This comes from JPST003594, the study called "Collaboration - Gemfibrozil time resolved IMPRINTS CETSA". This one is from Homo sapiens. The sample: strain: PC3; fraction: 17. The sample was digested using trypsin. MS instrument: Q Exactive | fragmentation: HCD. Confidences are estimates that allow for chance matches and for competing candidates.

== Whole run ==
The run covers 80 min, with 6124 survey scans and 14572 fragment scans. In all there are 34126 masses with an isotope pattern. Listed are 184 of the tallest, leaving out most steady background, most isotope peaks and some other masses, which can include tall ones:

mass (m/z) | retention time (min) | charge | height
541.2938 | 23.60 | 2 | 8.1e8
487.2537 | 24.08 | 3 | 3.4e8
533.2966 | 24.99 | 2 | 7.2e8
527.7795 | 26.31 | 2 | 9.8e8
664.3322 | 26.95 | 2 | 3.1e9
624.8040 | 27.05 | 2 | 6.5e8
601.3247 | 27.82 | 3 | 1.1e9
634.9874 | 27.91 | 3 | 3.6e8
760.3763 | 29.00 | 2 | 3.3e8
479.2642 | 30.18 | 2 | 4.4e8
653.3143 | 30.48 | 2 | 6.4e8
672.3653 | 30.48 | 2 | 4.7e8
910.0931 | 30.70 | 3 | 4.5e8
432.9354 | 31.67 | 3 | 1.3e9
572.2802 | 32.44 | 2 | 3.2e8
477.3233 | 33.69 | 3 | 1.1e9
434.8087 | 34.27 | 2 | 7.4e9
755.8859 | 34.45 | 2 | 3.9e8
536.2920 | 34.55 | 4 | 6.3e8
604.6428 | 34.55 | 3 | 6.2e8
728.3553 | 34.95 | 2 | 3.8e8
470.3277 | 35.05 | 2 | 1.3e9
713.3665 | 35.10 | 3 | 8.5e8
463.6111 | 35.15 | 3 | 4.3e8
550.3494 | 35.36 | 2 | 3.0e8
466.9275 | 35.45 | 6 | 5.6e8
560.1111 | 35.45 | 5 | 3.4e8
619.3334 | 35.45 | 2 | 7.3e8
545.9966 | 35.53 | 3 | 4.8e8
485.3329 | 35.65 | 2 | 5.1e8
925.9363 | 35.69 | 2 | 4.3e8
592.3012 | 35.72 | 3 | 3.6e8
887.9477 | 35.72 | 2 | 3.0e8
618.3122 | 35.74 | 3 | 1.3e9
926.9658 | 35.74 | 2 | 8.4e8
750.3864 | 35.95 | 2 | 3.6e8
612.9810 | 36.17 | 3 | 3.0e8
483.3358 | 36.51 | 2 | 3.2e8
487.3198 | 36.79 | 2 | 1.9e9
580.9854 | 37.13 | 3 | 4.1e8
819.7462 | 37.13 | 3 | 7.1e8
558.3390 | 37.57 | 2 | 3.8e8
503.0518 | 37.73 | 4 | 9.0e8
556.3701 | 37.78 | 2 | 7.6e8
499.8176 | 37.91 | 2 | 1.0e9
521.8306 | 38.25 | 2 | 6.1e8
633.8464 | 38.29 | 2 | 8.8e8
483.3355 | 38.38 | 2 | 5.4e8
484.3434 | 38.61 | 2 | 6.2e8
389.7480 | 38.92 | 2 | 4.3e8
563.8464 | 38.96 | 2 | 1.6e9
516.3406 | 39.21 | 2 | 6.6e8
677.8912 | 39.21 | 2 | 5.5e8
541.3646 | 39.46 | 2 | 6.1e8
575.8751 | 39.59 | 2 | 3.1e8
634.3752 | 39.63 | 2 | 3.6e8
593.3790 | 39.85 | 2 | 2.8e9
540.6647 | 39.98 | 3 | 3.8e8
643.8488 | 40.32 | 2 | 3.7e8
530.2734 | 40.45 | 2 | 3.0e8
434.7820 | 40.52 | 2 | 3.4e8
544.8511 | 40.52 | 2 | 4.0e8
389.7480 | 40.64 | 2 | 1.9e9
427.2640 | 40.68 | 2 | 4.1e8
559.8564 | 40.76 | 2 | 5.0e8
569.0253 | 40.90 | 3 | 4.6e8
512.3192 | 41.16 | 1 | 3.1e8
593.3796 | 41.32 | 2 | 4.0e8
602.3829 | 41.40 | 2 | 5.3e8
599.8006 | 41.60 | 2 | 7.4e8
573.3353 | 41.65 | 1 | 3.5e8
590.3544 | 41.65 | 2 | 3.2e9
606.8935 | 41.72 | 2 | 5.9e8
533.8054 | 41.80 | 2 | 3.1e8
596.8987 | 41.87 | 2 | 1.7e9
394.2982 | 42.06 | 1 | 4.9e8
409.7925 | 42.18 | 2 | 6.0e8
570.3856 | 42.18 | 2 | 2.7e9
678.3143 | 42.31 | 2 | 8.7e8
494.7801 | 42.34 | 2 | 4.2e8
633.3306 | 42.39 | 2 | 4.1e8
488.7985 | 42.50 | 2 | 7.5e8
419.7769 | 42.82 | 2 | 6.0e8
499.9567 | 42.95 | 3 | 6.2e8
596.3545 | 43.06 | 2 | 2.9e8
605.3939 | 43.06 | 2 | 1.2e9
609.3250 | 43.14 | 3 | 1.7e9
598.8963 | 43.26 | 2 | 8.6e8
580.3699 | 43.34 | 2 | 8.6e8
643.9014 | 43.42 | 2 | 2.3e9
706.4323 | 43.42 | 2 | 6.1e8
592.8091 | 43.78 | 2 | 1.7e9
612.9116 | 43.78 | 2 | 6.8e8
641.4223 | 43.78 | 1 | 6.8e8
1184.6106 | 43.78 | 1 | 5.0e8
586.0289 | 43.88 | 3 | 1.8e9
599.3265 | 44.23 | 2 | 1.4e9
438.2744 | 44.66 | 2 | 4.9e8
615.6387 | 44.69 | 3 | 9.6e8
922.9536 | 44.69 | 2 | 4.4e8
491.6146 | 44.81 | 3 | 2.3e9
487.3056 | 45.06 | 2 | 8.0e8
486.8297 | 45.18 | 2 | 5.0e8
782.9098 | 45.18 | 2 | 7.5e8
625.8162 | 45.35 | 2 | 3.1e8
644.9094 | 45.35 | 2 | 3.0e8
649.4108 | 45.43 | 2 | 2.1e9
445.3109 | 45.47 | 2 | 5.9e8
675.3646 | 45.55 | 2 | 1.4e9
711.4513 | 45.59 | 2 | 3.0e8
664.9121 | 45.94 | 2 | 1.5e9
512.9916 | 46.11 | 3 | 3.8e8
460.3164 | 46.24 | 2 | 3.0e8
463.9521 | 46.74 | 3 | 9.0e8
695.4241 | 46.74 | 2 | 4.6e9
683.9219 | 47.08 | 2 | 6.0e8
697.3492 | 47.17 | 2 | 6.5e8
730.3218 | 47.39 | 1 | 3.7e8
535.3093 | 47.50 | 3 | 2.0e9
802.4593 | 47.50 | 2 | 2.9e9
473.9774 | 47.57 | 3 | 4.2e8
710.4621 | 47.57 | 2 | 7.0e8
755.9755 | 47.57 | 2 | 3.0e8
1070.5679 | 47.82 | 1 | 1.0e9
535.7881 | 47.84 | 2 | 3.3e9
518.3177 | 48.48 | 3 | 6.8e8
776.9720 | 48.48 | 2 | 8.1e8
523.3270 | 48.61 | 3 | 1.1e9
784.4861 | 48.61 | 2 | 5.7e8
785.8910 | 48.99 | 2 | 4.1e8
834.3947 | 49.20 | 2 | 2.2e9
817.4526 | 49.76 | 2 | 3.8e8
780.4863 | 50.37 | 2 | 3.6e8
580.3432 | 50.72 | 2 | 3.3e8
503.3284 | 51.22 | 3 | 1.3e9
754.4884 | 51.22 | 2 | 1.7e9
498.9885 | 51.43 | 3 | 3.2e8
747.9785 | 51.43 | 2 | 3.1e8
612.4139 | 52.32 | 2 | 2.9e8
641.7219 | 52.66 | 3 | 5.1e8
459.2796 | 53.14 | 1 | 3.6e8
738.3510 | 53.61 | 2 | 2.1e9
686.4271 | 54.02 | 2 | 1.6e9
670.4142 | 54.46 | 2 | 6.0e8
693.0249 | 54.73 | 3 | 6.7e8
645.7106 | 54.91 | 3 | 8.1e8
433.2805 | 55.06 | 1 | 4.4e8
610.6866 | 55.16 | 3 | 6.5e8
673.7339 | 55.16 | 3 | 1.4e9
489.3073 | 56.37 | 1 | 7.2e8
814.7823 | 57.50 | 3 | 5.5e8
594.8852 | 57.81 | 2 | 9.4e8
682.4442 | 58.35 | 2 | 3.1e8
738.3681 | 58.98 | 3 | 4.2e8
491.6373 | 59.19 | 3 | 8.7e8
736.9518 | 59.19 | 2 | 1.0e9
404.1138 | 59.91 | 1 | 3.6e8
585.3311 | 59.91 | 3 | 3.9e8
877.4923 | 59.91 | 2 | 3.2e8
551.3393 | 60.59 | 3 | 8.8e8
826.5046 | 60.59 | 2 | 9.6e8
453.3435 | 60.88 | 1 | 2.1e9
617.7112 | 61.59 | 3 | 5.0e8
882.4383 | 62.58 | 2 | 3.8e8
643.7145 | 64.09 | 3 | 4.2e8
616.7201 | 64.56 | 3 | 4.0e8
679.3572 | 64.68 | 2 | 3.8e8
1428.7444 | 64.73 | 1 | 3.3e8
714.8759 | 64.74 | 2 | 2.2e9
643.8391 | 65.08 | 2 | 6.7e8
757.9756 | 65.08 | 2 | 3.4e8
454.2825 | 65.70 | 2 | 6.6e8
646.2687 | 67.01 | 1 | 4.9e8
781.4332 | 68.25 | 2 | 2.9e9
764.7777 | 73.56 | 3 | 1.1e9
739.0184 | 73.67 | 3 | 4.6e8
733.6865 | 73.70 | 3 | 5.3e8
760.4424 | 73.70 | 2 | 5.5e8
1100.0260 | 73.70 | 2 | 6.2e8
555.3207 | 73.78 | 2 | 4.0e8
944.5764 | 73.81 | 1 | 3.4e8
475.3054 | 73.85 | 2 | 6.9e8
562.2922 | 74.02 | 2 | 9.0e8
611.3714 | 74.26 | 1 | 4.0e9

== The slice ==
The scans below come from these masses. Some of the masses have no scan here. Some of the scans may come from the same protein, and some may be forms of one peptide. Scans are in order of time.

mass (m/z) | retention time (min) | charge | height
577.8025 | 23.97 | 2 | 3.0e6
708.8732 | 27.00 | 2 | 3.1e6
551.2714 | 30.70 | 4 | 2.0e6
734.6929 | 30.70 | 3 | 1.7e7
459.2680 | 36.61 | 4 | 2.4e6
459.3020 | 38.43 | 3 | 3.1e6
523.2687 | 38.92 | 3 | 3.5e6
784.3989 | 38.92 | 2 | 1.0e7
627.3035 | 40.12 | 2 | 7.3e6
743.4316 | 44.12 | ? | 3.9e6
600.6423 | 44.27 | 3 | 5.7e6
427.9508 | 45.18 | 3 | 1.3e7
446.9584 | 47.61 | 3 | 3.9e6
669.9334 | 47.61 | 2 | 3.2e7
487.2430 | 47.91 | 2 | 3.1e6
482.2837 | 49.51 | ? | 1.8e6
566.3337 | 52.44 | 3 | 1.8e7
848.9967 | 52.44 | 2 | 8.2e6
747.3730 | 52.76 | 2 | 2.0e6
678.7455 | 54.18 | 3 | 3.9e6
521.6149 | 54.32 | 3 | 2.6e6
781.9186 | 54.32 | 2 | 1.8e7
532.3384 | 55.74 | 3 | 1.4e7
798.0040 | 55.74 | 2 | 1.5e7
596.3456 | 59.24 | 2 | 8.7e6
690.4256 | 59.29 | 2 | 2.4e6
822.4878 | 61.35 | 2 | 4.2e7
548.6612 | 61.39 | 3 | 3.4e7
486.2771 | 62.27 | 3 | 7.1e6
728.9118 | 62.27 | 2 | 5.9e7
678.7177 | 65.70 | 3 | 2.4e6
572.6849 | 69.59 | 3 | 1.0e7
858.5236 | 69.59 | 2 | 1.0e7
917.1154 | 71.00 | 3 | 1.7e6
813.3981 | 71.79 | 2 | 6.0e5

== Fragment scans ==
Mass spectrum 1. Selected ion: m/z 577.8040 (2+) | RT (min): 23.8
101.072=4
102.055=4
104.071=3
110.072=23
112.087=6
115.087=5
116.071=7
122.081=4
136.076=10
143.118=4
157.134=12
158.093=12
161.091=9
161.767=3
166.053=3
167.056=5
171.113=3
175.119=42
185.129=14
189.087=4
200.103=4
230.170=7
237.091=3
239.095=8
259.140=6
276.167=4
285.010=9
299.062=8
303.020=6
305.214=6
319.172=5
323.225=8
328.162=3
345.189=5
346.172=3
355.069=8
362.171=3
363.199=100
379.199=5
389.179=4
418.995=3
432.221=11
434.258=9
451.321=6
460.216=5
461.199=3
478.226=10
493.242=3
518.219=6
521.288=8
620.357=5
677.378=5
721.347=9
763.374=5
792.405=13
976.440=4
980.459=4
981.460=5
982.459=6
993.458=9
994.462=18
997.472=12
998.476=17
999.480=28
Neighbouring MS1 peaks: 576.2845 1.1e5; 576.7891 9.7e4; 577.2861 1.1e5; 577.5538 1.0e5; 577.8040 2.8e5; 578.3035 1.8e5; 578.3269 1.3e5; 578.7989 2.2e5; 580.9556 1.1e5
Ion assignments: 175.119 = y1 +R | 276.167 = y2 +T | 363.199 = y3 +S | 478.226 = y4 +N(+0.98) | 721.347 = y7 +SVG | 434.258 = b1 +(+304.21)-E | 521.288 = b2 +S | 620.357 = b3 +V | 677.378 = b4 +G | 792.405 = b5 +N(+0.98) | 158.093 = y1-NH3 | 259.140 = y2-NH3 | 345.189 = y3-H2O | 346.172 = y3-NH3 | 460.216 = y4-H2O | 461.199 = y4-NH3 | 518.219 = y5-NH3 | 161.091 = ST-CO internal | 189.087 = ST internal | 102.055 = imm E | 112.087 = imm R-NH3 | 305.214 = cleaved tag
Best match: (+304.21)-ESVGN(+0.98)STR
Chance of being right: 99%
Also possible: none
Protein: Serine/threonine-protein phosphatase 2A activator (PTPA, Q15257)

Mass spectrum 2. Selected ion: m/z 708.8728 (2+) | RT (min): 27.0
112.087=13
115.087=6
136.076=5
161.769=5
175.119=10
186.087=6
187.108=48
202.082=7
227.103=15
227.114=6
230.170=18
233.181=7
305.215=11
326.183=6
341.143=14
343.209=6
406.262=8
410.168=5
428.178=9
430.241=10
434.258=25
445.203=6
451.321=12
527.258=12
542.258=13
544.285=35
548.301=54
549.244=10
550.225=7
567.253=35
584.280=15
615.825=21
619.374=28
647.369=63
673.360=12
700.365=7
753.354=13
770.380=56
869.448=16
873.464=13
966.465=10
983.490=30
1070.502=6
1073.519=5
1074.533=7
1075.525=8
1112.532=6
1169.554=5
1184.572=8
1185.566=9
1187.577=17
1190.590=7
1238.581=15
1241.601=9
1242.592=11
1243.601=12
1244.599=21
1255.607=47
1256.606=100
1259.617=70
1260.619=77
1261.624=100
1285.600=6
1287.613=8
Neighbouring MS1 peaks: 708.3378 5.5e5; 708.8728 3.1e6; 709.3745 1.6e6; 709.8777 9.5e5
Ion assignments: 187.108 = y2 +PA | 343.209 = y3 +R | 430.241 = y4 +S | 544.285 = y5 +N | 770.380 = y7 +PE | 869.448 = y8 +V | 983.490 = y9 +N | 434.258 = b1 +(+304.21)-E | 548.301 = b2 +N | 647.369 = b3 +V | 873.464 = b5 +PE | 1074.533 = b7 +NS | 615.825 = b8(2+) +R | 326.183 = y3-NH3 | 527.258 = y5-NH3 | 753.354 = y7-NH3 | 966.465 = y9-NH3 | 406.262 = a1 | 619.374 = a3 | 700.365 = precursor-NH3(2+) | 341.143 = PEN internal | 428.178 = PENS internal | 584.280 = PENSR internal | 112.087 = imm R-NH3 | 305.215 = cleaved tag
Best match: (+304.21)-ENVPENSRPA
Chance of being right: 99%
Also possible: none
Protein: Adapter SH3BGRL (SH3BGRL, O75368)

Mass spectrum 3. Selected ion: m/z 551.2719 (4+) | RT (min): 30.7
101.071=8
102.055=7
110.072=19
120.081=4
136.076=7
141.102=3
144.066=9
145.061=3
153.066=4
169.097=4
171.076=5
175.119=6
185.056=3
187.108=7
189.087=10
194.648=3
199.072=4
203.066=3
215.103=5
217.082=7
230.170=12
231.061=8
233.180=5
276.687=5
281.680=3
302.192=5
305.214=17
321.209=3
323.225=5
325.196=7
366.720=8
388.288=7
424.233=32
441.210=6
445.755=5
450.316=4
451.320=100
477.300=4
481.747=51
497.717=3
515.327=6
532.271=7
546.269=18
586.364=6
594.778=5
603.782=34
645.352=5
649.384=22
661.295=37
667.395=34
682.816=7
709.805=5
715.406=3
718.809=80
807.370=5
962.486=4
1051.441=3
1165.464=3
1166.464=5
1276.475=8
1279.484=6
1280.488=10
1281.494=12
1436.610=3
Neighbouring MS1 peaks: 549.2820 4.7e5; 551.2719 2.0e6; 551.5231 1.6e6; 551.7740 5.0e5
Ion assignments: 451.320 = y1 +K(+304.21) | 276.687 = y2(2+) +T | 667.395 = y3 +D | 366.720 = b4(2+) | 424.233 = b5(2+) +D | 962.486 = b6 +D | 481.747 = b6(2+) | 546.269 = b7(2+) +E | 603.782 = b8(2+) +D | 661.295 = b9(2+) +D | 1436.610 = b10 +D | 718.809 = b10(2+) | 649.384 = y3-H2O | 325.196 = y3-H2O(2+) | 515.327 = b2-NH3 | 586.364 = b3-NH3 | 715.406 = b4-NH3 | 594.778 = b8-H2O(2+) | 709.805 = b10-H2O(2+) | 187.108 = DV-CO internal | 189.087 = DT-CO internal | 199.072 = DT-H2O internal | 203.066 = DD-CO internal | 215.103 = DV internal | 217.082 = DT internal | 231.061 = DD internal | 102.055 = imm E | 305.214 = cleaved tag
Best match: (+304.21)-RAAEDDEDDDVDTK(+304.21)
Chance of being right: 99%
Also possible: none
Protein: Prothymosin alpha (PTMA, P06454)

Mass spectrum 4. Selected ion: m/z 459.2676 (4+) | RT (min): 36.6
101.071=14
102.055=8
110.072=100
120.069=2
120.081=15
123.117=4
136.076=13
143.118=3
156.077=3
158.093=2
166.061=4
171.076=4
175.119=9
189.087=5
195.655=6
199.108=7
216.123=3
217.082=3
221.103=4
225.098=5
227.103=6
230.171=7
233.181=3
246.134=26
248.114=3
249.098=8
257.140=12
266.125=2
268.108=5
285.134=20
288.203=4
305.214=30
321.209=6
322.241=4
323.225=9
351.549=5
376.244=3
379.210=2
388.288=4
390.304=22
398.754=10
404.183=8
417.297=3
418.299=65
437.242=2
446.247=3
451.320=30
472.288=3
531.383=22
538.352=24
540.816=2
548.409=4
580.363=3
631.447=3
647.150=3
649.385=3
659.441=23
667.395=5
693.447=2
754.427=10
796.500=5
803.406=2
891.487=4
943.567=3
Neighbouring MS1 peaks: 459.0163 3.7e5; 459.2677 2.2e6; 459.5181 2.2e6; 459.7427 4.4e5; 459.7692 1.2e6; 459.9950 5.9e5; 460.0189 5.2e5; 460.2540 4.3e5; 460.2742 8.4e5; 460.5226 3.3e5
Ion assignments: 451.320 = y1 +K(+304.21) | 538.352 = y2 +S | 667.395 = y3 +E | 754.427 = y4 +S | 891.487 = y5 +H | 446.247 = y5(2+) | 418.299 = b1 +(+304.21)-I | 531.383 = b2 +L | 659.441 = b3 +Q | 796.500 = b4 +H | 398.754 = b4(2+) | 943.567 = b5 +F | 472.288 = b5(2+) | 540.816 = b6(2+) +H | 649.385 = y3-H2O | 437.242 = y5-H2O(2+) | 390.304 = a1 | 631.447 = a3 | 189.087 = SE-CO internal | 217.082 = SE internal | 225.098 = HS internal | 257.140 = HF-CO internal | 266.125 = QH internal | 285.134 = HF internal | 379.210 = LQH internal | 101.071 = imm Q | 102.055 = imm E | 110.072 = imm H | 120.081 = imm F | 305.214 = cleaved tag
Best match: (+304.21)-ILQHFHSESK(+304.21)
Chance of being right: 99%
Also possible: none
Protein: Glutamine amidotransferase-like class 1 domain-containing protein 1 (GATD1, Q8NB37)

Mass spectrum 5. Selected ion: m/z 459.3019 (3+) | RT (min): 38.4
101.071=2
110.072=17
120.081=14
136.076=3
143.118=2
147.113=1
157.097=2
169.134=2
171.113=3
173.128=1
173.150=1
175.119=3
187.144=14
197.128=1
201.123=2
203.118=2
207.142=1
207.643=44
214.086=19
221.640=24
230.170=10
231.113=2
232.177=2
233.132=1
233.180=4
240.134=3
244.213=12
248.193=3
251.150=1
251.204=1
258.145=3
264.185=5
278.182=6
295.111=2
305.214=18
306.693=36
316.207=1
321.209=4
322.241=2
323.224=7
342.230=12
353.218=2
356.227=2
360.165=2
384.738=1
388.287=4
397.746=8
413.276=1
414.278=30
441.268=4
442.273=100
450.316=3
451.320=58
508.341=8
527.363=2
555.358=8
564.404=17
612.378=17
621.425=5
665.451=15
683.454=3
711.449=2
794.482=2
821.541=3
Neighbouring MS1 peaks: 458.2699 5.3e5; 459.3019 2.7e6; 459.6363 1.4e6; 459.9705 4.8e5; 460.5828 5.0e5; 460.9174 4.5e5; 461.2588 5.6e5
Ion assignments: 451.320 = y1 +K(+304.21) | 564.404 = y2 +I | 665.451 = y3 +T | 821.541 = y5 +GV | 442.273 = b1 +(+304.21)-H | 221.640 = b1(2+) | 555.358 = b2 +I | 278.182 = b2(2+) | 612.378 = b3 +G | 306.693 = b3(2+) | 711.449 = b4 +V | 356.227 = b4(2+) | 794.482 = b5-H2O | 397.746 = b5-H2O(2+) | 414.278 = a1 | 527.363 = a2 | 683.454 = a4 | 143.118 = IG-CO internal | 157.097 = GV internal | 171.113 = IG internal | 173.128 = VT-CO internal | 201.123 = VT internal | 240.134 = GVT-H2O internal | 258.145 = GVT internal | 110.072 = imm H | 305.214 = cleaved tag
Best match: (+304.21)-HIGVTIK(+304.21)
Chance of being right: 98%
Also possible: none
Protein: Isoform 3 of Nuclear factor 1 X-type (NFIX, Q14938-3) (or a close relative)

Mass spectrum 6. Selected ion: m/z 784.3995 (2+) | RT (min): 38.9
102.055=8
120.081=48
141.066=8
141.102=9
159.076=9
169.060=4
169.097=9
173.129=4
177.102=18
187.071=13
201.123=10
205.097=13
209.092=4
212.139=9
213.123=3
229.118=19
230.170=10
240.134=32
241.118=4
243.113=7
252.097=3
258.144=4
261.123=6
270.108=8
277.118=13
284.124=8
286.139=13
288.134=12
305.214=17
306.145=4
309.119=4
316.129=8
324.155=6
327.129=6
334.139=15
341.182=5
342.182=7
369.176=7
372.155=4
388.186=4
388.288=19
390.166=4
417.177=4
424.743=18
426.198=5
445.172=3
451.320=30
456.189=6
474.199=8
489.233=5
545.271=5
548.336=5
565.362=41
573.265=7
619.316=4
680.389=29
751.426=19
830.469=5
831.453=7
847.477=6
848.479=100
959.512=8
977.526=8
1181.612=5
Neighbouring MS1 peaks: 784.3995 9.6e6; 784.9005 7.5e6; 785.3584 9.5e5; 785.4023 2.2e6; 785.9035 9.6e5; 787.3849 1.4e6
Ion assignments: 451.320 = y1 +K(+304.21) | 565.362 = y2 +N | 680.389 = y3 +D | 751.426 = y4 +A | 848.479 = y5 +P | 977.526 = y6 +E | 1181.612 = y8 +GF | 159.076 = b2 +GT | 258.144 = b3 +V | 548.336 = y2-NH3 | 830.469 = y5-H2O | 831.453 = y5-NH3 | 959.512 = y6-H2O | 141.066 = b2-H2O | 240.134 = b3-H2O | 369.176 = b4-H2O | 426.198 = b5-H2O | 573.265 = b6-H2O | 141.102 = PA-CO internal | 169.060 = EG-H2O internal | 169.097 = PA internal | 173.129 = TV-CO internal | 177.102 = GF-CO internal | 187.071 = EG internal | 201.123 = TV internal | 205.097 = GF internal | 229.118 = VE internal | 277.118 = FE internal | 284.124 = PAD internal | 286.139 = VEG internal | 316.129 = EGF-H2O internal | 334.139 = EGF internal | 102.055 = imm E | 120.081 = imm F | 305.214 = cleaved tag
Best match: GTVEGFEPADNK(+304.21)
Chance of being right: 99%
Also possible: none
Protein: Signal recognition particle 14 kDa protein (SRP14, P37108)

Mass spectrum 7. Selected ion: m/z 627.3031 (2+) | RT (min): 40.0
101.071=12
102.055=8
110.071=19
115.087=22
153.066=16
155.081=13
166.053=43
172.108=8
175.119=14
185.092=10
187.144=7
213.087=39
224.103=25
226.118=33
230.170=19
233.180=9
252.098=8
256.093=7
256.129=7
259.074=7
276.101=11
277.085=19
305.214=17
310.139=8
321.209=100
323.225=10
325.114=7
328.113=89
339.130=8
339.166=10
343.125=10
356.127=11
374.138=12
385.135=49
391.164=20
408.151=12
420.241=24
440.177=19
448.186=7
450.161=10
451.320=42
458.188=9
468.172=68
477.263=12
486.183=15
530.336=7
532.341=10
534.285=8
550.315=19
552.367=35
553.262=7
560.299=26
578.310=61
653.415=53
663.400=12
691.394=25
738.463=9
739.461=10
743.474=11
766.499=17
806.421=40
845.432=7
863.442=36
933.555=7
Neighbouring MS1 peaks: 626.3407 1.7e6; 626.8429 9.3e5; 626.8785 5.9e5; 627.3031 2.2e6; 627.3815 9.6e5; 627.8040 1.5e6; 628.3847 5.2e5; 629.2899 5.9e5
Ion assignments: 166.053 = y1 +M(+15.99) | 391.164 = y3 +PQ | 448.186 = y4 +G | 420.241 = b1 +(+304.21)-D | 477.263 = b2 +G | 578.310 = b3 +T | 691.394 = b4 +L | 806.421 = b5 +D | 863.442 = b6 +G | 102.055 = y1-CH4SO | 276.101 = y2-H2O | 277.085 = y2-NH3 | 374.138 = y3-NH3 | 560.299 = b3-H2O | 845.432 = b6-H2O | 550.315 = a3 | 663.400 = a4 | 101.071 = imm Q | 305.214 = cleaved tag
Best match: (+304.21)-DGTLDGPQM(+15.99)
Chance of being right: 99%
Also possible: none
Protein: Methylthioribose-1-phosphate isomerase (MRI1, Q9BV20)

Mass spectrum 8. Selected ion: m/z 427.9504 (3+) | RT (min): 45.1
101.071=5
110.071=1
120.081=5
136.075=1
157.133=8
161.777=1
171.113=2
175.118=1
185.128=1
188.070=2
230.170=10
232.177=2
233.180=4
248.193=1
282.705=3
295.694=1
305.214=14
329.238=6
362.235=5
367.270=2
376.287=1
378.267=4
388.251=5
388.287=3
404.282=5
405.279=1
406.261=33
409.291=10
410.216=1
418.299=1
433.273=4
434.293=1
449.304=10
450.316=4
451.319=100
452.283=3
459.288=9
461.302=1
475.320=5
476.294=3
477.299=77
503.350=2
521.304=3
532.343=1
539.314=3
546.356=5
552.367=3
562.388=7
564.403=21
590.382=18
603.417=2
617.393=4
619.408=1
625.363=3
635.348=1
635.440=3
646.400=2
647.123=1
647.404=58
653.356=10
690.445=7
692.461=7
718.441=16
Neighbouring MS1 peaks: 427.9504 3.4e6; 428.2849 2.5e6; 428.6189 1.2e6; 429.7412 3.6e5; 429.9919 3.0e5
Ion assignments: 451.319 = y1 +K(+304.21) | 564.403 = y2 +L | 282.705 = y2(2+) | 635.440 = y3 +A | 692.461 = y4 +G | 406.261 = b1 +(+304.21)-T | 477.299 = b2 +A | 590.382 = b3 +I | 647.404 = b4 +G | 718.441 = b5 +A | 434.293 = y1-NH3 | 459.288 = b2-H2O | 378.267 = a1 | 449.304 = a2 | 562.388 = a3 | 619.408 = a4 | 690.445 = a5 | 157.133 = AI-CO internal | 171.113 = IG internal | 185.128 = AI internal | 305.214 = cleaved tag
Best match: (+304.21)-TAIGALK(+304.21)
Chance of being right: 99%
Also possible: none
Protein: 26S proteasome non-ATPase regulatory subunit 13 (PSMD13, Q9UNM6)

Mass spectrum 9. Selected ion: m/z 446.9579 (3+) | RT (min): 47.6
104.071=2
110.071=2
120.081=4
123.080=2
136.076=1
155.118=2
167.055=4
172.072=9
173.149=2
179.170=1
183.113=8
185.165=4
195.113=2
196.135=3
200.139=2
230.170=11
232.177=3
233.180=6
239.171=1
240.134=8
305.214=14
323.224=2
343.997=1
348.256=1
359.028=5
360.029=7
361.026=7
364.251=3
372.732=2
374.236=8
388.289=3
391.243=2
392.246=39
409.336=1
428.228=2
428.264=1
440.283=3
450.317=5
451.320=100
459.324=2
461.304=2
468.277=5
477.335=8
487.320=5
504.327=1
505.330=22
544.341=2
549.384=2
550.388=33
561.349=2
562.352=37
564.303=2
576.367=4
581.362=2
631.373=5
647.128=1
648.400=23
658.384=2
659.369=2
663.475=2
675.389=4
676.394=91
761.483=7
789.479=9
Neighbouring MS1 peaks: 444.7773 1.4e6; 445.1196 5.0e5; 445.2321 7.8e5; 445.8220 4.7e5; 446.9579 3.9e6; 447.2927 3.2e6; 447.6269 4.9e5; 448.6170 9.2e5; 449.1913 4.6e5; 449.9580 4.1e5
Ion assignments: 451.320 = y1 +K(+304.21) | 550.388 = y2 +V | 663.475 = y3 +L | 392.246 = b1 +(+304.21)-S | 505.330 = b2 +I | 562.352 = b3 +G | 676.394 = b4 +N | 789.479 = b5 +L | 487.320 = b2-H2O | 544.341 = b3-H2O | 658.384 = b4-H2O | 659.369 = b4-NH3 | 364.251 = a1 | 477.335 = a2 | 648.400 = a4 | 761.483 = a5 | 172.072 = GN internal | 305.214 = cleaved tag
Best match: (+304.21)-SIGNLVK(+304.21)
Chance of being right: 95%
Also possible: none
Protein: Retinoblastoma-binding protein 5 (RBBP5, Q15291) (or a close relative)

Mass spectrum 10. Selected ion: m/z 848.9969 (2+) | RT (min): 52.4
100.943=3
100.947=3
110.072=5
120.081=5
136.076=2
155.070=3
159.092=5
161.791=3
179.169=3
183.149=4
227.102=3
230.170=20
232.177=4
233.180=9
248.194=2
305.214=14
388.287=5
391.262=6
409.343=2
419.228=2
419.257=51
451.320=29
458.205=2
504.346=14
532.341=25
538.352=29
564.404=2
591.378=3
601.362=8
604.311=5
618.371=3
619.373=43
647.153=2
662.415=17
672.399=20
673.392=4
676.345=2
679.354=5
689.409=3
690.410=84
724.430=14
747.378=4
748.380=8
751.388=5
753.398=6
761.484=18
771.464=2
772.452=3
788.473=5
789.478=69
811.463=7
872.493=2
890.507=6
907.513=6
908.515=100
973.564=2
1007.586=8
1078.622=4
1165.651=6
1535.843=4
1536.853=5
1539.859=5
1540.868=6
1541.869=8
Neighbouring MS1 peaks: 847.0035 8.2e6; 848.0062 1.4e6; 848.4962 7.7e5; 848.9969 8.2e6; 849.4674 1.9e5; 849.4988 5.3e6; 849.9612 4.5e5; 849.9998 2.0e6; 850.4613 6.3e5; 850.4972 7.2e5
Ion assignments: 451.320 = y1 +K(+304.21) | 538.352 = y2 +S | 724.430 = y3 +W | 811.463 = y4 +S | 908.515 = y5 +P | 1007.586 = y6 +V | 1078.622 = y7 +A | 1165.651 = y8 +S | 419.257 = b1 +(+304.21)-N | 532.341 = b2 +I | 619.373 = b3 +S | 690.410 = b4 +A | 789.478 = b5 +V | 973.564 = b7 +PS | 890.507 = y5-H2O | 601.362 = b3-H2O | 672.399 = b4-H2O | 771.464 = b5-H2O | 772.452 = b5-NH3 | 391.262 = a1 | 504.346 = a2 | 591.378 = a3 | 662.415 = a4 | 761.484 = a5 | 458.205 = PSWS internal | 159.092 = imm W | 305.214 = cleaved tag
Best match: (+304.21)-NISAVPSWSK(+304.21)
Chance of being right: 99%
Also possible: none
Protein: Serine/threonine-protein phosphatase 2A activator (PTPA, Q15257)

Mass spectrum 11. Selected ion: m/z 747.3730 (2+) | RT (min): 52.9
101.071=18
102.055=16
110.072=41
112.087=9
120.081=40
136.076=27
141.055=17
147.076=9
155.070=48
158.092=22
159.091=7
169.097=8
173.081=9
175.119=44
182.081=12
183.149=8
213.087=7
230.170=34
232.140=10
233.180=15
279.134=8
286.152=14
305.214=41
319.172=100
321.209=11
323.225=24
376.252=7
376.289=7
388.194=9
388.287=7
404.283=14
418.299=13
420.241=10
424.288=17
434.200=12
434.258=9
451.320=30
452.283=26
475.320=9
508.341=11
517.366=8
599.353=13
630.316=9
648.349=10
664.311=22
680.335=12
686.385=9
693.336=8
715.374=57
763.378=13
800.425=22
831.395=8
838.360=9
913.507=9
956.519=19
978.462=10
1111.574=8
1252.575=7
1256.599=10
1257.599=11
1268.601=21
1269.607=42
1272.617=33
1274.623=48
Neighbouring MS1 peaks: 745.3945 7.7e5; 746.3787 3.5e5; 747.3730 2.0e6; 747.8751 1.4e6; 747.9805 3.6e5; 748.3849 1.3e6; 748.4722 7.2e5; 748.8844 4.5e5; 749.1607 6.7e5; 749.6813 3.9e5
Ion assignments: 175.119 = y1 +R | 232.140 = y2 +G | 319.172 = y3 +S | 434.200 = y4 +D | 452.283 = b1 +(+304.21)-F | 599.353 = b2 +F | 686.385 = b3 +S | 800.425 = b4 +N | 913.507 = b5 +L | 158.092 = y1-NH3 | 831.395 = y8-CH4SO | 978.462 = y9-CH4SO | 1111.574 = b7-CH4SO | 424.288 = a1 | 715.374 = precursor-CH4SO(2+) | 112.087 = imm R-NH3 | 120.081 = imm F | 305.214 = cleaved tag
Best match: (+304.21)-FFSNLM(+15.99)DSGR
Chance of being right: 98%
Also possible: none
Protein: Phosphoglucomutase-like protein 5 (PGM5, Q15124)

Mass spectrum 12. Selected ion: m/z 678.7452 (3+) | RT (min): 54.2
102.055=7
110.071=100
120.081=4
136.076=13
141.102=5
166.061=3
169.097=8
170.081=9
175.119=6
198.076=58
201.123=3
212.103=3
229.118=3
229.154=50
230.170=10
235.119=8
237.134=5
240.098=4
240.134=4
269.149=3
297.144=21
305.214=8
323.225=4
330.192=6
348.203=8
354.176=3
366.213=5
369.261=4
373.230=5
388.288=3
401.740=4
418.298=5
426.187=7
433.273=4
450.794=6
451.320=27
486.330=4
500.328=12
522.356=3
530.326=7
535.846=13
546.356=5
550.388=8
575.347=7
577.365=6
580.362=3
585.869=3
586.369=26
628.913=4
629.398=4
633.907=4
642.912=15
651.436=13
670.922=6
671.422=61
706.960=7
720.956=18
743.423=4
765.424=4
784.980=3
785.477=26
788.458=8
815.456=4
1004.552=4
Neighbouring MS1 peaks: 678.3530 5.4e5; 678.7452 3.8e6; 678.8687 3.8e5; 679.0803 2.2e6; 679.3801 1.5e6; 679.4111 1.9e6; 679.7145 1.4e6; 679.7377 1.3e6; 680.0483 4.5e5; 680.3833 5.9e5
Ion assignments: 229.154 = y2 +PL | 366.213 = y3 +H | 369.261 = b1(2+) +(+304.21)-K(+304.21) | 450.794 = b2(2+) +Y | 500.328 = b3(2+) +V | 535.846 = b4(2+) +A | 586.369 = b5(2+) +T | 642.912 = b6(2+) +L | 671.422 = b7(2+) +G | 720.956 = b8(2+) +V | 785.477 = b9(2+) +E | 348.203 = y3-H2O | 577.365 = b5-H2O(2+) | 633.907 = b6-H2O(2+) | 201.123 = VE-CO internal | 229.118 = VE internal | 235.119 = HP internal | 237.134 = VH internal | 102.055 = imm E | 110.071 = imm H | 136.076 = imm Y | 305.214 = cleaved tag
Best match: (+304.21)-K(+304.21)YVATLGVEVHPL
Chance of being right: 99%
Also possible: none
Protein: GTP-binding nuclear protein Ran (RAN, P62826)

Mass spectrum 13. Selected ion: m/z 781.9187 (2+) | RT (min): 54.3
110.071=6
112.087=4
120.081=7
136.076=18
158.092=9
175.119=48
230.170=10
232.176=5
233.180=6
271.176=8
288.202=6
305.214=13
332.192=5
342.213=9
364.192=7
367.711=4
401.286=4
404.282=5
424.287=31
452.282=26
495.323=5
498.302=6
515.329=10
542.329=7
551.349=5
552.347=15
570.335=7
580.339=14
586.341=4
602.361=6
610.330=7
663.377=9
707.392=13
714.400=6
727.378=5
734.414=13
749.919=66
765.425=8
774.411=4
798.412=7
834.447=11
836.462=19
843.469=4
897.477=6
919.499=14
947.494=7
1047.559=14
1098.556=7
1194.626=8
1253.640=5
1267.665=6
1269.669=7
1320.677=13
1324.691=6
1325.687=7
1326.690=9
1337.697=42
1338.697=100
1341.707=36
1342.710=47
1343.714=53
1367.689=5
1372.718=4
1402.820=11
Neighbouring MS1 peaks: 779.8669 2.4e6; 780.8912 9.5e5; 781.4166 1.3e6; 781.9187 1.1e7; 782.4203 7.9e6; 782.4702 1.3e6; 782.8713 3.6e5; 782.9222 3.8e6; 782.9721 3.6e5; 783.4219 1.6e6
Ion assignments: 175.119 = y1 +R | 288.202 = y2 +L | 401.286 = y3 +L | 515.329 = y4 +N | 602.361 = y5 +S | 765.425 = y6 +Y | 836.462 = y7 +A | 452.282 = b1 +(+304.21)-F | 580.339 = b2 +Q | 727.378 = b3 +M(+15.99) | 798.412 = b4 +A | 158.092 = y1-NH3 | 271.176 = y2-NH3 | 498.302 = y4-NH3 | 919.499 = y8-CH4SO | 1047.559 = y9-CH4SO | 663.377 = b3-CH4SO | 734.414 = b4-CH4SO | 897.477 = b5-CH4SO | 1098.556 = b7-CH4SO | 424.287 = a1 | 552.347 = a2 | 749.919 = precursor-CH4SO(2+) | 112.087 = imm R-NH3 | 120.081 = imm F | 136.076 = imm Y | 305.214 = cleaved tag
Best match: (+304.21)-FQM(+15.99)AYSNLLR
Chance of being right: 99%
Also possible: none
Protein: Signal recognition particle 14 kDa protein (SRP14, P37108)

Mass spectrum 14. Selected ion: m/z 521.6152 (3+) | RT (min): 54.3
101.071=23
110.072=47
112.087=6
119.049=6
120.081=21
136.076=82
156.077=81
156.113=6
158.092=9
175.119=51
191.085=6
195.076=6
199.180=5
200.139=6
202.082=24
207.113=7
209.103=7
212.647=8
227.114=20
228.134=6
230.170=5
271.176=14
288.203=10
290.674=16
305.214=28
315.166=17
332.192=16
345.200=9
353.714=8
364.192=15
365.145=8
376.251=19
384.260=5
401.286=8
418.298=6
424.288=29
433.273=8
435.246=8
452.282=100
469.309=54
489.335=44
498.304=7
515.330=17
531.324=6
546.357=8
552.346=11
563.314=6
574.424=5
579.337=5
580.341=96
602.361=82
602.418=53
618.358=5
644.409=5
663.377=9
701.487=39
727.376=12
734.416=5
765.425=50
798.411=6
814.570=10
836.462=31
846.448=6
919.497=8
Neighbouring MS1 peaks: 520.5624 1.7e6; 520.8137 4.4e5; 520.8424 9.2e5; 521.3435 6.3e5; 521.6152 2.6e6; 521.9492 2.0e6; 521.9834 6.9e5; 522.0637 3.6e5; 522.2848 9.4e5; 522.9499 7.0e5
Same neutral mass as scan 13, at another charge and at about the same time. The peaks in common include that scan's b4, y1, y2, y3, y4, y5, y6 and y7.
Ion assignments: 175.119 = y1 +R | 288.203 = y2 +L | 401.286 = y3 +L | 515.330 = y4 +N | 602.361 = y5 +S | 765.425 = y6 +Y | 836.462 = y7 +A | 452.282 = b1 +(+304.21)-F | 580.341 = b2 +Q | 727.376 = b3 +M(+15.99) | 798.411 = b4 +A | 158.092 = y1-NH3 | 271.176 = y2-NH3 | 384.260 = y3-NH3 | 498.304 = y4-NH3 | 919.497 = y8-CH4SO | 563.314 = b2-NH3 | 663.377 = b3-CH4SO | 734.416 = b4-CH4SO | 424.288 = a1 | 552.346 = a2 | 200.139 = NL-CO internal | 202.082 = SN internal | 228.134 = NL internal | 315.166 = SNL internal | 365.145 = YSN internal | 101.071 = imm Q | 112.087 = imm R-NH3 | 120.081 = imm F | 136.076 = imm Y | 305.214 = cleaved tag
Best match: (+304.21)-FQM(+15.99)AYSNLLR
Chance of being right: 99%
Also possible: none
Protein: Signal recognition particle 14 kDa protein (SRP14, P37108)

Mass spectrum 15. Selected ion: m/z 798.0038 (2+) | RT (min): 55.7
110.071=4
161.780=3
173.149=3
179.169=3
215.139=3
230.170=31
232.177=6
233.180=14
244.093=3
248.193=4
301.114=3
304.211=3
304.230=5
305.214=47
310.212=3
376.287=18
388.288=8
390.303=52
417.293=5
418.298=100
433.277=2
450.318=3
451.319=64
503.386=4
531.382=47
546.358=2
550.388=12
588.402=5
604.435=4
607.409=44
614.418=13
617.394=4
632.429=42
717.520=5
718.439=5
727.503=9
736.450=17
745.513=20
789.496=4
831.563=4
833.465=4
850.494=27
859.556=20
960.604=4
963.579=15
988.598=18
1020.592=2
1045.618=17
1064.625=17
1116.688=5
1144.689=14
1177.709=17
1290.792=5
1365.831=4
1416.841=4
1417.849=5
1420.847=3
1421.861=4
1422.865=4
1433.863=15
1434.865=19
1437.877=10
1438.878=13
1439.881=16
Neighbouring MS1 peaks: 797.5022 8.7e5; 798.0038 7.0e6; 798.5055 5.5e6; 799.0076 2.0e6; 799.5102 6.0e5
Ion assignments: 451.319 = y1 +K(+304.21) | 550.388 = y2 +V | 607.409 = y3 +G | 736.450 = y4 +E | 850.494 = y5 +N | 963.579 = y6 +L | 1064.625 = y7 +T | 1177.709 = y8 +L | 418.298 = b1 +(+304.21)-I | 531.382 = b2 +L | 632.429 = b3 +T | 745.513 = b4 +L | 859.556 = b5 +N | 988.598 = b6 +E | 1045.618 = b7 +G | 1144.689 = b8 +V | 718.439 = y4-H2O | 833.465 = y5-NH3 | 614.418 = b3-H2O | 727.503 = b4-H2O | 390.303 = a1 | 503.386 = a2 | 604.435 = a3 | 717.520 = a4 | 831.563 = a5 | 960.604 = a6 | 1116.688 = a8 | 789.496 = precursor-NH3(2+) | 215.139 = LT internal | 244.093 = NE internal | 301.114 = NEG internal | 305.214 = cleaved tag
Best match: (+304.21)-ILTLNEGVK(+304.21)
Chance of being right: 99%
Also possible: none
Protein: Serine/threonine-protein phosphatase 2A activator (PTPA, Q15257)

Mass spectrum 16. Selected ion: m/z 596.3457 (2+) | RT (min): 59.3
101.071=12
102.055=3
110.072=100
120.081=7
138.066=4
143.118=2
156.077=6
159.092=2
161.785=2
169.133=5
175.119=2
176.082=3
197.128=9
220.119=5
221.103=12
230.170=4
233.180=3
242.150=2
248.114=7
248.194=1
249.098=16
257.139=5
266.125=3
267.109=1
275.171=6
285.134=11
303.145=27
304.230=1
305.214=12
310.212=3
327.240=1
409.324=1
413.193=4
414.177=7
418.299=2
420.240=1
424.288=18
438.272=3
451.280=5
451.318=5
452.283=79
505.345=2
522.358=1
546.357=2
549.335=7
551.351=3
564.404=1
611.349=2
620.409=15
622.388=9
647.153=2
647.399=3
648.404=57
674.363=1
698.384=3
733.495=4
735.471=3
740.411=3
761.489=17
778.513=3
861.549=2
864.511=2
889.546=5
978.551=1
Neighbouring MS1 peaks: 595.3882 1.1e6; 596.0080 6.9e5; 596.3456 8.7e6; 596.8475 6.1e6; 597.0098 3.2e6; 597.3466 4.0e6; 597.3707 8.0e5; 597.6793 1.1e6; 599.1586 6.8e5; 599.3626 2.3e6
Ion assignments: 303.145 = y2 +HF | 740.411 = y6 | 452.283 = b1 +(+304.21)-F | 549.335 = b2 +P | 648.404 = b3 +V | 761.489 = b4 +I | 889.546 = b5 +Q | 285.134 = y2-H2O | 413.193 = y3-H2O | 414.177 = y3-NH3 | 424.288 = a1 | 620.409 = a3 | 733.495 = a4 | 861.549 = a5 | 169.133 = PV-CO internal | 197.128 = PV internal | 242.150 = IQ internal | 266.125 = QH internal | 310.212 = PVI internal | 438.272 = PVIQ internal | 101.071 = imm Q | 110.072 = imm H | 120.081 = imm F | 305.214 = cleaved tag
Best match: (+304.21)-FPVIQHF
Chance of being right: 90%
Also possible: none
Protein: Serine/threonine-protein phosphatase 2A activator (PTPA, Q15257)

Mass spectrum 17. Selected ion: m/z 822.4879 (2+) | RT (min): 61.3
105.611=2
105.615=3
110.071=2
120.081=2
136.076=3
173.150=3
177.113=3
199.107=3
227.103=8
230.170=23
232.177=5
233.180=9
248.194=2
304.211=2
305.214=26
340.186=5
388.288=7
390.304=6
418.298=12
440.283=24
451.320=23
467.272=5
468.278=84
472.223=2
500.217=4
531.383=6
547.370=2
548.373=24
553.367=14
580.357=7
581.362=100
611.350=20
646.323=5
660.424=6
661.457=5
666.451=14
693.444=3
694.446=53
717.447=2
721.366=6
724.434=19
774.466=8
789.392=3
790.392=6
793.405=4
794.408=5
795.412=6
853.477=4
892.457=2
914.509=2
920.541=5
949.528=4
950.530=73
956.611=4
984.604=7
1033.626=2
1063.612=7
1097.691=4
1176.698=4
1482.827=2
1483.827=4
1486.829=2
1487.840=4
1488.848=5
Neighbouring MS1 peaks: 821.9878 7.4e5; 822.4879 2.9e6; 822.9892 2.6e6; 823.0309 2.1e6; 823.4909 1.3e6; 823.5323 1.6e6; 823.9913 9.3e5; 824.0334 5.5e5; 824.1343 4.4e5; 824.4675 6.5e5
Ion assignments: 451.320 = y1 +K(+304.21) | 611.350 = y2 +C(+57.02) | 724.434 = y3 +L | 853.477 = y4 +E | 950.530 = y5 +P | 1063.612 = y6 +I | 1176.698 = y7 +L | 468.278 = b1 +(+304.21)-Y | 581.362 = b2 +L | 694.446 = b3 +I | 920.541 = b5 +PE | 1033.626 = b6 +L | 440.283 = a1 | 553.367 = a2 | 666.451 = a3 | 199.107 = PE-CO internal | 227.103 = PE internal | 340.186 = IPE internal | 500.217 = PELC(+57.02) internal | 136.076 = imm Y | 305.214 = cleaved tag
Best match: (+304.21)-YLIPELC(+57.02)K(+304.21)
Chance of being right: 99%
Also possible: none
Protein: Methylthioribulose-1-phosphate dehydratase (APIP, Q96GX9)

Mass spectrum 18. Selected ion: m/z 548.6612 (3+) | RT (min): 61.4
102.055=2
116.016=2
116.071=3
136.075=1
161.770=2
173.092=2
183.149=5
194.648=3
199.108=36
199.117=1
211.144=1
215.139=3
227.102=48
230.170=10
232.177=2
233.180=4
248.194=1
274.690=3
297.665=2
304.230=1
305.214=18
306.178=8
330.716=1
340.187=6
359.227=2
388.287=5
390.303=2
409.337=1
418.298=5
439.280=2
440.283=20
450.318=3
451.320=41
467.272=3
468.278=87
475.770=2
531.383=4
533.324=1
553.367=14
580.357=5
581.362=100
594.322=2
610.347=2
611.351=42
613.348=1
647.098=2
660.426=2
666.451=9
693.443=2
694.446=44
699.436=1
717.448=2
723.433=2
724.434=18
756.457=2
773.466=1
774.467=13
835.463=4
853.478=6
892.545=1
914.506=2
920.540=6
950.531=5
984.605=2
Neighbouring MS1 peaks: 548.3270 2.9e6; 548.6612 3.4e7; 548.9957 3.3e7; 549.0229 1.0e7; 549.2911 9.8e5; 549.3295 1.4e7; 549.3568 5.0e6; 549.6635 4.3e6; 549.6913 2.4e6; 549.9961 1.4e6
Same neutral mass as scan 17, at another charge and at about the same time. The peaks in common include scan 17's b2, b3, b5, y1, y2, y3, y4 and y5.
Ion assignments: 451.320 = y1 +K(+304.21) | 611.351 = y2 +C(+57.02) | 306.178 = y2(2+) | 724.434 = y3 +L | 853.478 = y4 +E | 950.531 = y5 +P | 475.770 = y5(2+) | 468.278 = b1 +(+304.21)-Y | 581.362 = b2 +L | 694.446 = b3 +I | 920.540 = b5 +PE | 594.322 = y2-NH3 | 297.665 = y2-NH3(2+) | 835.463 = y4-H2O | 440.283 = a1 | 553.367 = a2 | 666.451 = a3 | 892.545 = a5 | 183.149 = IP-CO internal | 199.108 = PE-CO internal | 211.144 = IP internal | 227.102 = PE internal | 340.187 = IPE internal | 102.055 = imm E | 136.075 = imm Y | 305.214 = cleaved tag
Best match: (+304.21)-YLIPELC(+57.02)K(+304.21)
Chance of being right: 99%
Also possible: none
Protein: Methylthioribulose-1-phosphate dehydratase (APIP, Q96GX9)

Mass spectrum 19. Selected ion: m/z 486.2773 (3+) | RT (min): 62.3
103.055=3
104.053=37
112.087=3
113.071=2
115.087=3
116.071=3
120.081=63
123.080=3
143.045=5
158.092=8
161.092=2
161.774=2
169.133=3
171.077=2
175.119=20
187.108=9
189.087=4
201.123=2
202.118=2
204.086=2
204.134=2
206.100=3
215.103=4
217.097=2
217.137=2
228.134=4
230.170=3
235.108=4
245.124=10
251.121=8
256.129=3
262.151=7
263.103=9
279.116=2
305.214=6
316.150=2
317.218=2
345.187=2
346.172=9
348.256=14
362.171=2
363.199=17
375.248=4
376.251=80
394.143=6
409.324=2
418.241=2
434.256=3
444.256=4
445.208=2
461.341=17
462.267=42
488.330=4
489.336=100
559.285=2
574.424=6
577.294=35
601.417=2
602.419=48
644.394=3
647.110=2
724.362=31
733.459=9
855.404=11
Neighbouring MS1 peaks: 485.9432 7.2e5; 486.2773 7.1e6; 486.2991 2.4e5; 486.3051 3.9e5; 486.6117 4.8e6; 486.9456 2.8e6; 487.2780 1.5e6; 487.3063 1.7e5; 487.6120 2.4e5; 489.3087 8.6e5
Ion assignments: 175.119 = y1 +R | 262.151 = y2 +S | 363.199 = y3 +T | 462.267 = y4 +V | 577.294 = y5 +D | 724.362 = y6 +F | 855.404 = y7 +M | 376.251 = b1 +(+304.21)-A | 489.336 = b2 +I | 602.419 = b3 +I | 733.459 = b4 +M | 158.092 = y1-NH3 | 245.124 = y2-NH3 | 345.187 = y3-H2O | 346.172 = y3-NH3 | 444.256 = y4-H2O | 559.285 = y5-H2O | 348.256 = a1 | 461.341 = a2 | 574.424 = a3 | 161.092 = TS-CO internal | 171.077 = TS-H2O internal | 187.108 = DV-CO internal | 189.087 = TS internal | 201.123 = VT internal | 215.103 = DV internal | 235.108 = FD-CO internal | 251.121 = MF-CO internal | 263.103 = FD internal | 279.116 = MF internal | 316.150 = DVT internal | 362.171 = FDV internal | 394.143 = MFD internal | 104.053 = imm M | 112.087 = imm R-NH3 | 120.081 = imm F | 305.214 = cleaved tag
Best match: (+304.21)-AIIMFDVTSR
Chance of being right: 99%
Also possible: none
Protein: GTP-binding nuclear protein Ran (RAN, P62826)

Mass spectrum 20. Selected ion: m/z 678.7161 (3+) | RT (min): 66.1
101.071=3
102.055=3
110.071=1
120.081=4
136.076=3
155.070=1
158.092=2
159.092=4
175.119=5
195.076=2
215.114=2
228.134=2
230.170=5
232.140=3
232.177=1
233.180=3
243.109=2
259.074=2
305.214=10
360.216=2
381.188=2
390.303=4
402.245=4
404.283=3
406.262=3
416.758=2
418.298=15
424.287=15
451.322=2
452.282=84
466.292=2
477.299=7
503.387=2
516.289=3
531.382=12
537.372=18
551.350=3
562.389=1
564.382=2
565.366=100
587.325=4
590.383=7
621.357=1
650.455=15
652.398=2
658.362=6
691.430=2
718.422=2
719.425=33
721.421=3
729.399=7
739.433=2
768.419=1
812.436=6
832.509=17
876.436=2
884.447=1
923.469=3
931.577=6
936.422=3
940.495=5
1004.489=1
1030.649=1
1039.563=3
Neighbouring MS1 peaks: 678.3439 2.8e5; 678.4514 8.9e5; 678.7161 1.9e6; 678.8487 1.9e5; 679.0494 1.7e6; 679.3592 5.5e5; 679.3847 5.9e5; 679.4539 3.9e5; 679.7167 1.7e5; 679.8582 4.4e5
Ion assignments: 175.119 = y1 +R | 232.140 = y2 +G | 402.245 = y4 +GI | 516.289 = y5 +N | 587.325 = y6 +A | 658.362 = y7 +A | 729.399 = y8 +A | 876.436 = y9 +M(+15.99) | 1004.489 = y10 +Q | 406.262 = b1 +(+304.21)-T | 477.299 = b2 +A | 590.383 = b3 +I | 719.425 = b4 +E | 832.509 = b5 +I | 931.577 = b6 +V | 1030.649 = b7 +V | 158.092 = y1-NH3 | 215.114 = y2-NH3 | 812.436 = y9-CH4SO | 940.495 = y10-CH4SO | 1039.563 = y11-CH4SO | 562.389 = a3 | 691.430 = a4 | 228.134 = GIG internal | 243.109 = ANG internal | 101.071 = imm Q | 102.055 = imm E | 305.214 = cleaved tag
Best match: (+304.21)-TAIEIVVQM(+15.99)AAANGIGR
Chance of being right: 99%
Also possible: none
Protein: Phosphoglucomutase-like protein 5 (PGM5, Q15124)

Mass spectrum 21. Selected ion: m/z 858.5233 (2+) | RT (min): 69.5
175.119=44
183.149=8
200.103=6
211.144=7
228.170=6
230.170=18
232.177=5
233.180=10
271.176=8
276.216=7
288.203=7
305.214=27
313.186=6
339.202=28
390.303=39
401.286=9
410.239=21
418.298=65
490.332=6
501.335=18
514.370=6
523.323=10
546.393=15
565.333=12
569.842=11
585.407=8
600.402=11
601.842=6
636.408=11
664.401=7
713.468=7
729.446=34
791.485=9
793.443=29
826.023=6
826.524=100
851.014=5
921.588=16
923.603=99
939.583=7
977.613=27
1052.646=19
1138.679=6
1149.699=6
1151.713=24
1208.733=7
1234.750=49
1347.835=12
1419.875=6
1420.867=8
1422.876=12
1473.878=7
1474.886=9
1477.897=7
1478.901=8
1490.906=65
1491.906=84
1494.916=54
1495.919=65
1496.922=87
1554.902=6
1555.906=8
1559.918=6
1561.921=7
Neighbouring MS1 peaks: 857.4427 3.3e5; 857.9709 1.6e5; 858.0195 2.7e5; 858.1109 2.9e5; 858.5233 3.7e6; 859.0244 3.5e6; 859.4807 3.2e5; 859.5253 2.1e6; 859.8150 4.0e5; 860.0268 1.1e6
Ion assignments: 175.119 = y1 +R | 288.203 = y2 +I | 401.286 = y3 +L | 514.370 = y4 +I | 585.407 = y5 +A | 713.468 = y6 +Q | 923.603 = y8 +PL | 1052.646 = y9 +E | 1151.713 = y10 +V | 418.298 = b1 +(+304.21)-L | 565.333 = b2 +M(+15.99) | 664.401 = b3 +V | 793.443 = b4 +E | 271.176 = y2-NH3 | 1234.750 = y11-CH4SO | 501.335 = b2-CH4SO | 600.402 = b3-CH4SO | 729.446 = b4-CH4SO | 939.583 = b6-CH4SO | 1138.679 = b8-CH4SO | 390.303 = a1 | 636.408 = a3 | 826.524 = precursor-CH4SO(2+) | 313.186 = LQA internal | 339.202 = PLQ internal | 410.239 = PLQA internal | 523.323 = PLQAI internal | 305.214 = cleaved tag
Best match: (+304.21)-LM(+15.99)VEPLQAILIR
Chance of being right: 99%
Also possible: none
Protein: Cullin-2 (CUL2, Q13617)

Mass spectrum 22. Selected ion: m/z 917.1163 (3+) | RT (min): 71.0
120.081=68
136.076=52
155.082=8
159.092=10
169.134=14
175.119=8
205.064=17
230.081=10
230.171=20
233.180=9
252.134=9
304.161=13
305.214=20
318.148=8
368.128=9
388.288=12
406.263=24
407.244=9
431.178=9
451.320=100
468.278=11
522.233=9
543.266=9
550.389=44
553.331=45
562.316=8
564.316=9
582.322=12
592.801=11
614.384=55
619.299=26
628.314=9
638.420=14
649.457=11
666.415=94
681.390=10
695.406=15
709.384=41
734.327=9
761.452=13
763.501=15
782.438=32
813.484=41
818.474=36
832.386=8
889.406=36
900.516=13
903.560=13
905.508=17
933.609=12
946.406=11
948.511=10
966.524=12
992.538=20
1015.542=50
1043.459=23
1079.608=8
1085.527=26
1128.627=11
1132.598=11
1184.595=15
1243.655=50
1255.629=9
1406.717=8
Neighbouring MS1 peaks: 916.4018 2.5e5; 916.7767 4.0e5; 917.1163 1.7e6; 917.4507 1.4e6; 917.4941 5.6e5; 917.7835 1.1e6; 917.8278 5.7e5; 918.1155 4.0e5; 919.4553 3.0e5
Ion assignments: 451.320 = y1 +K(+304.21) | 614.384 = y2 +Y | 761.452 = y3 +F | 818.474 = y4 +G | 905.508 = y5 +S | 992.538 = y6 +S | 406.263 = b1 +(+304.21)-T | 553.331 = b2 +F | 666.415 = b3 +I | 813.484 = b4 +F | 900.516 = b5 +S | 1015.542 = b6 +D | 1128.627 = b7 +L | 1243.655 = b8 +D | 1406.717 = b9 +Y | 1132.598 = y8-CH4SO | 638.420 = a3 | 205.064 = M(+15.99)G internal | 368.128 = YM(+15.99)G internal | 431.178 = SDLD internal | 120.081 = imm F | 136.076 = imm Y | 305.214 = cleaved tag
Best match: (+304.21)-TFIFSDLDYM(+15.99)GM(+15.99)SSGFYK(+304.21)
Chance of being right: 99%
Also possible: none
Protein: Tryptophan--tRNA ligase, cytoplasmic (WARS1, P23381)

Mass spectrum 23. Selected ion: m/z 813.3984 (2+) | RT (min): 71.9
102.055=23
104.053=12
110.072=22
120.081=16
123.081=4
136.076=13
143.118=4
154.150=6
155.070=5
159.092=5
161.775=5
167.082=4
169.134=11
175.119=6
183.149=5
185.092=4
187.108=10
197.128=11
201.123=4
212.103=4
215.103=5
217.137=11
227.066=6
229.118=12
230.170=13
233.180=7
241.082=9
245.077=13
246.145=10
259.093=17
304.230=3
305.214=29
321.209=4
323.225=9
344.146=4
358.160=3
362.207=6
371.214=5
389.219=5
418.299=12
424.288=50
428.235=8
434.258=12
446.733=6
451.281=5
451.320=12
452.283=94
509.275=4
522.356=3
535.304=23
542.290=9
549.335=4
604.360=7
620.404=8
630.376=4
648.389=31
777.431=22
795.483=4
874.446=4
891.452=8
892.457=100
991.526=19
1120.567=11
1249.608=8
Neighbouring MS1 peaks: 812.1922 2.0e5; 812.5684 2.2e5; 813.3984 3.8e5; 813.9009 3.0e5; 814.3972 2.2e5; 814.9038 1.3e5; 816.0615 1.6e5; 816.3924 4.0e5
Ion assignments: 246.145 = y2 +LN | 434.258 = b1 +(+304.21)-E | 535.304 = b2 +T | 648.389 = b3 +I | 777.431 = b4 +E | 892.457 = b5 +D | 991.526 = b6 +V | 1120.567 = b7 +E | 1249.608 = b8 +E | 229.118 = y2-NH3 | 630.376 = b3-H2O | 874.446 = b5-H2O | 344.146 = EDV internal | 358.160 = IED internal | 102.055 = imm E | 104.053 = imm M | 305.214 = cleaved tag
Best match: (+304.21)-ETIEDVEEMLN
Chance of being right: 99%
Also possible: none
Protein: 26S proteasome non-ATPase regulatory subunit 13 (PSMD13, Q9UNM6)

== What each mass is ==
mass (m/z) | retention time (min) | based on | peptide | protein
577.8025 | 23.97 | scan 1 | (+304.21)-ESVGN(+0.98)STR | PTPA
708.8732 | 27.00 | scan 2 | (+304.21)-ENVPENSRPA | SH3BGRL
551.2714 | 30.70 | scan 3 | (+304.21)-RAAEDDEDDDVDTK(+304.21) | PTMA
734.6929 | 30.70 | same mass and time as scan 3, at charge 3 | (+304.21)-RAAEDDEDDDVDTK(+304.21) | PTMA
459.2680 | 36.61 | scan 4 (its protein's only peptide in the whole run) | (+304.21)-ILQHFHSESK(+304.21) | GATD1 (rests on one peptide)
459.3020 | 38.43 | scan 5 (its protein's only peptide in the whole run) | (+304.21)-HIGVTIK(+304.21) | NFIX (or a close relative) (rests on one peptide)
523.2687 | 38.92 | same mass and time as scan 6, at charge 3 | GTVEGFEPADNK(+304.21) | SRP14
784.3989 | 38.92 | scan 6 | GTVEGFEPADNK(+304.21) | SRP14
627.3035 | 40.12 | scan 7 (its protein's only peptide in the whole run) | (+304.21)-DGTLDGPQM(+15.99) | MRI1 (rests on one peptide)
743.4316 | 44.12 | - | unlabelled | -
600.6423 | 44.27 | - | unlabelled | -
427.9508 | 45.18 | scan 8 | (+304.21)-TAIGALK(+304.21) | PSMD13
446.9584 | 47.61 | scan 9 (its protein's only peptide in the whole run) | (+304.21)-SIGNLVK(+304.21) | RBBP5 (or a close relative) (rests on one peptide)
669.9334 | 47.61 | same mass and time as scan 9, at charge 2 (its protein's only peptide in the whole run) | (+304.21)-SIGNLVK(+304.21) | RBBP5 (or a close relative) (rests on one peptide)
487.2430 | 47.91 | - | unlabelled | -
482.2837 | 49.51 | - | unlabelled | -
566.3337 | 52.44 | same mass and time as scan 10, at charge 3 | (+304.21)-NISAVPSWSK(+304.21) | PTPA
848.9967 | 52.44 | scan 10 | (+304.21)-NISAVPSWSK(+304.21) | PTPA
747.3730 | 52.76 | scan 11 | (+304.21)-FFSNLM(+15.99)DSGR | PGM5
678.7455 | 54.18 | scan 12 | (+304.21)-K(+304.21)YVATLGVEVHPL | RAN
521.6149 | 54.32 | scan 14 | (+304.21)-FQM(+15.99)AYSNLLR | SRP14
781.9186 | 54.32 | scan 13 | (+304.21)-FQM(+15.99)AYSNLLR | SRP14
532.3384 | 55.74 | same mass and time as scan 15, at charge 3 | (+304.21)-ILTLNEGVK(+304.21) | PTPA
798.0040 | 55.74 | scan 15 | (+304.21)-ILTLNEGVK(+304.21) | PTPA
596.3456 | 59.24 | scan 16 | (+304.21)-FPVIQHF | PTPA
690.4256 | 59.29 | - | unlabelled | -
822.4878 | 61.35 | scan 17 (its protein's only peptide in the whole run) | (+304.21)-YLIPELC(+57.02)K(+304.21) | APIP (rests on one peptide)
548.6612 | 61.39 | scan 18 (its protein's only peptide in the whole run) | (+304.21)-YLIPELC(+57.02)K(+304.21) | APIP (rests on one peptide)
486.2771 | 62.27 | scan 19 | (+304.21)-AIIMFDVTSR | RAN
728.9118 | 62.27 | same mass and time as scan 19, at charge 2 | (+304.21)-AIIMFDVTSR | RAN
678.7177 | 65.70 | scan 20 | (+304.21)-TAIEIVVQM(+15.99)AAANGIGR | PGM5
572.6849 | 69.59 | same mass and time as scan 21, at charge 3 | (+304.21)-LM(+15.99)VEPLQAILIR | CUL2
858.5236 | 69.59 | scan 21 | (+304.21)-LM(+15.99)VEPLQAILIR | CUL2
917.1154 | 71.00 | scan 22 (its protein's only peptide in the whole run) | (+304.21)-TFIFSDLDYM(+15.99)GM(+15.99)SSGFYK(+304.21) | WARS1 (rests on one peptide)
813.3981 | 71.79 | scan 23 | (+304.21)-ETIEDVEEMLN | PSMD13

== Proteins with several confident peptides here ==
- Scans 1, 10, 15 and 16: 4 peptides of Serine/threonine-protein phosphatase 2A activator (PTPA, Q15257). These scans cover residues 52-60, 176-183, 312-321 and 338-344 of its 358 residues.
- Scans 6, 13 and 14: 2 peptides of Signal recognition particle 14 kDa protein (SRP14, P37108). These scans cover residues 44-55 and 79-88 of its 136 residues.
- Scans 8 and 23: 2 peptides of 26S proteasome non-ATPase regulatory subunit 13 (PSMD13, Q9UNM6). These scans cover residues 116-122 and 133-143 of its 376 residues.
- Scans 11 and 20: 2 peptides of Phosphoglucomutase-like protein 5 (PGM5, Q15124). These scans cover residues 74-90 and 366-375 of its 567 residues.
- Scans 12 and 19: 2 peptides of GTP-binding nuclear protein Ran (RAN, P62826). These scans cover residues 38-50 and 86-95 of its 216 residues.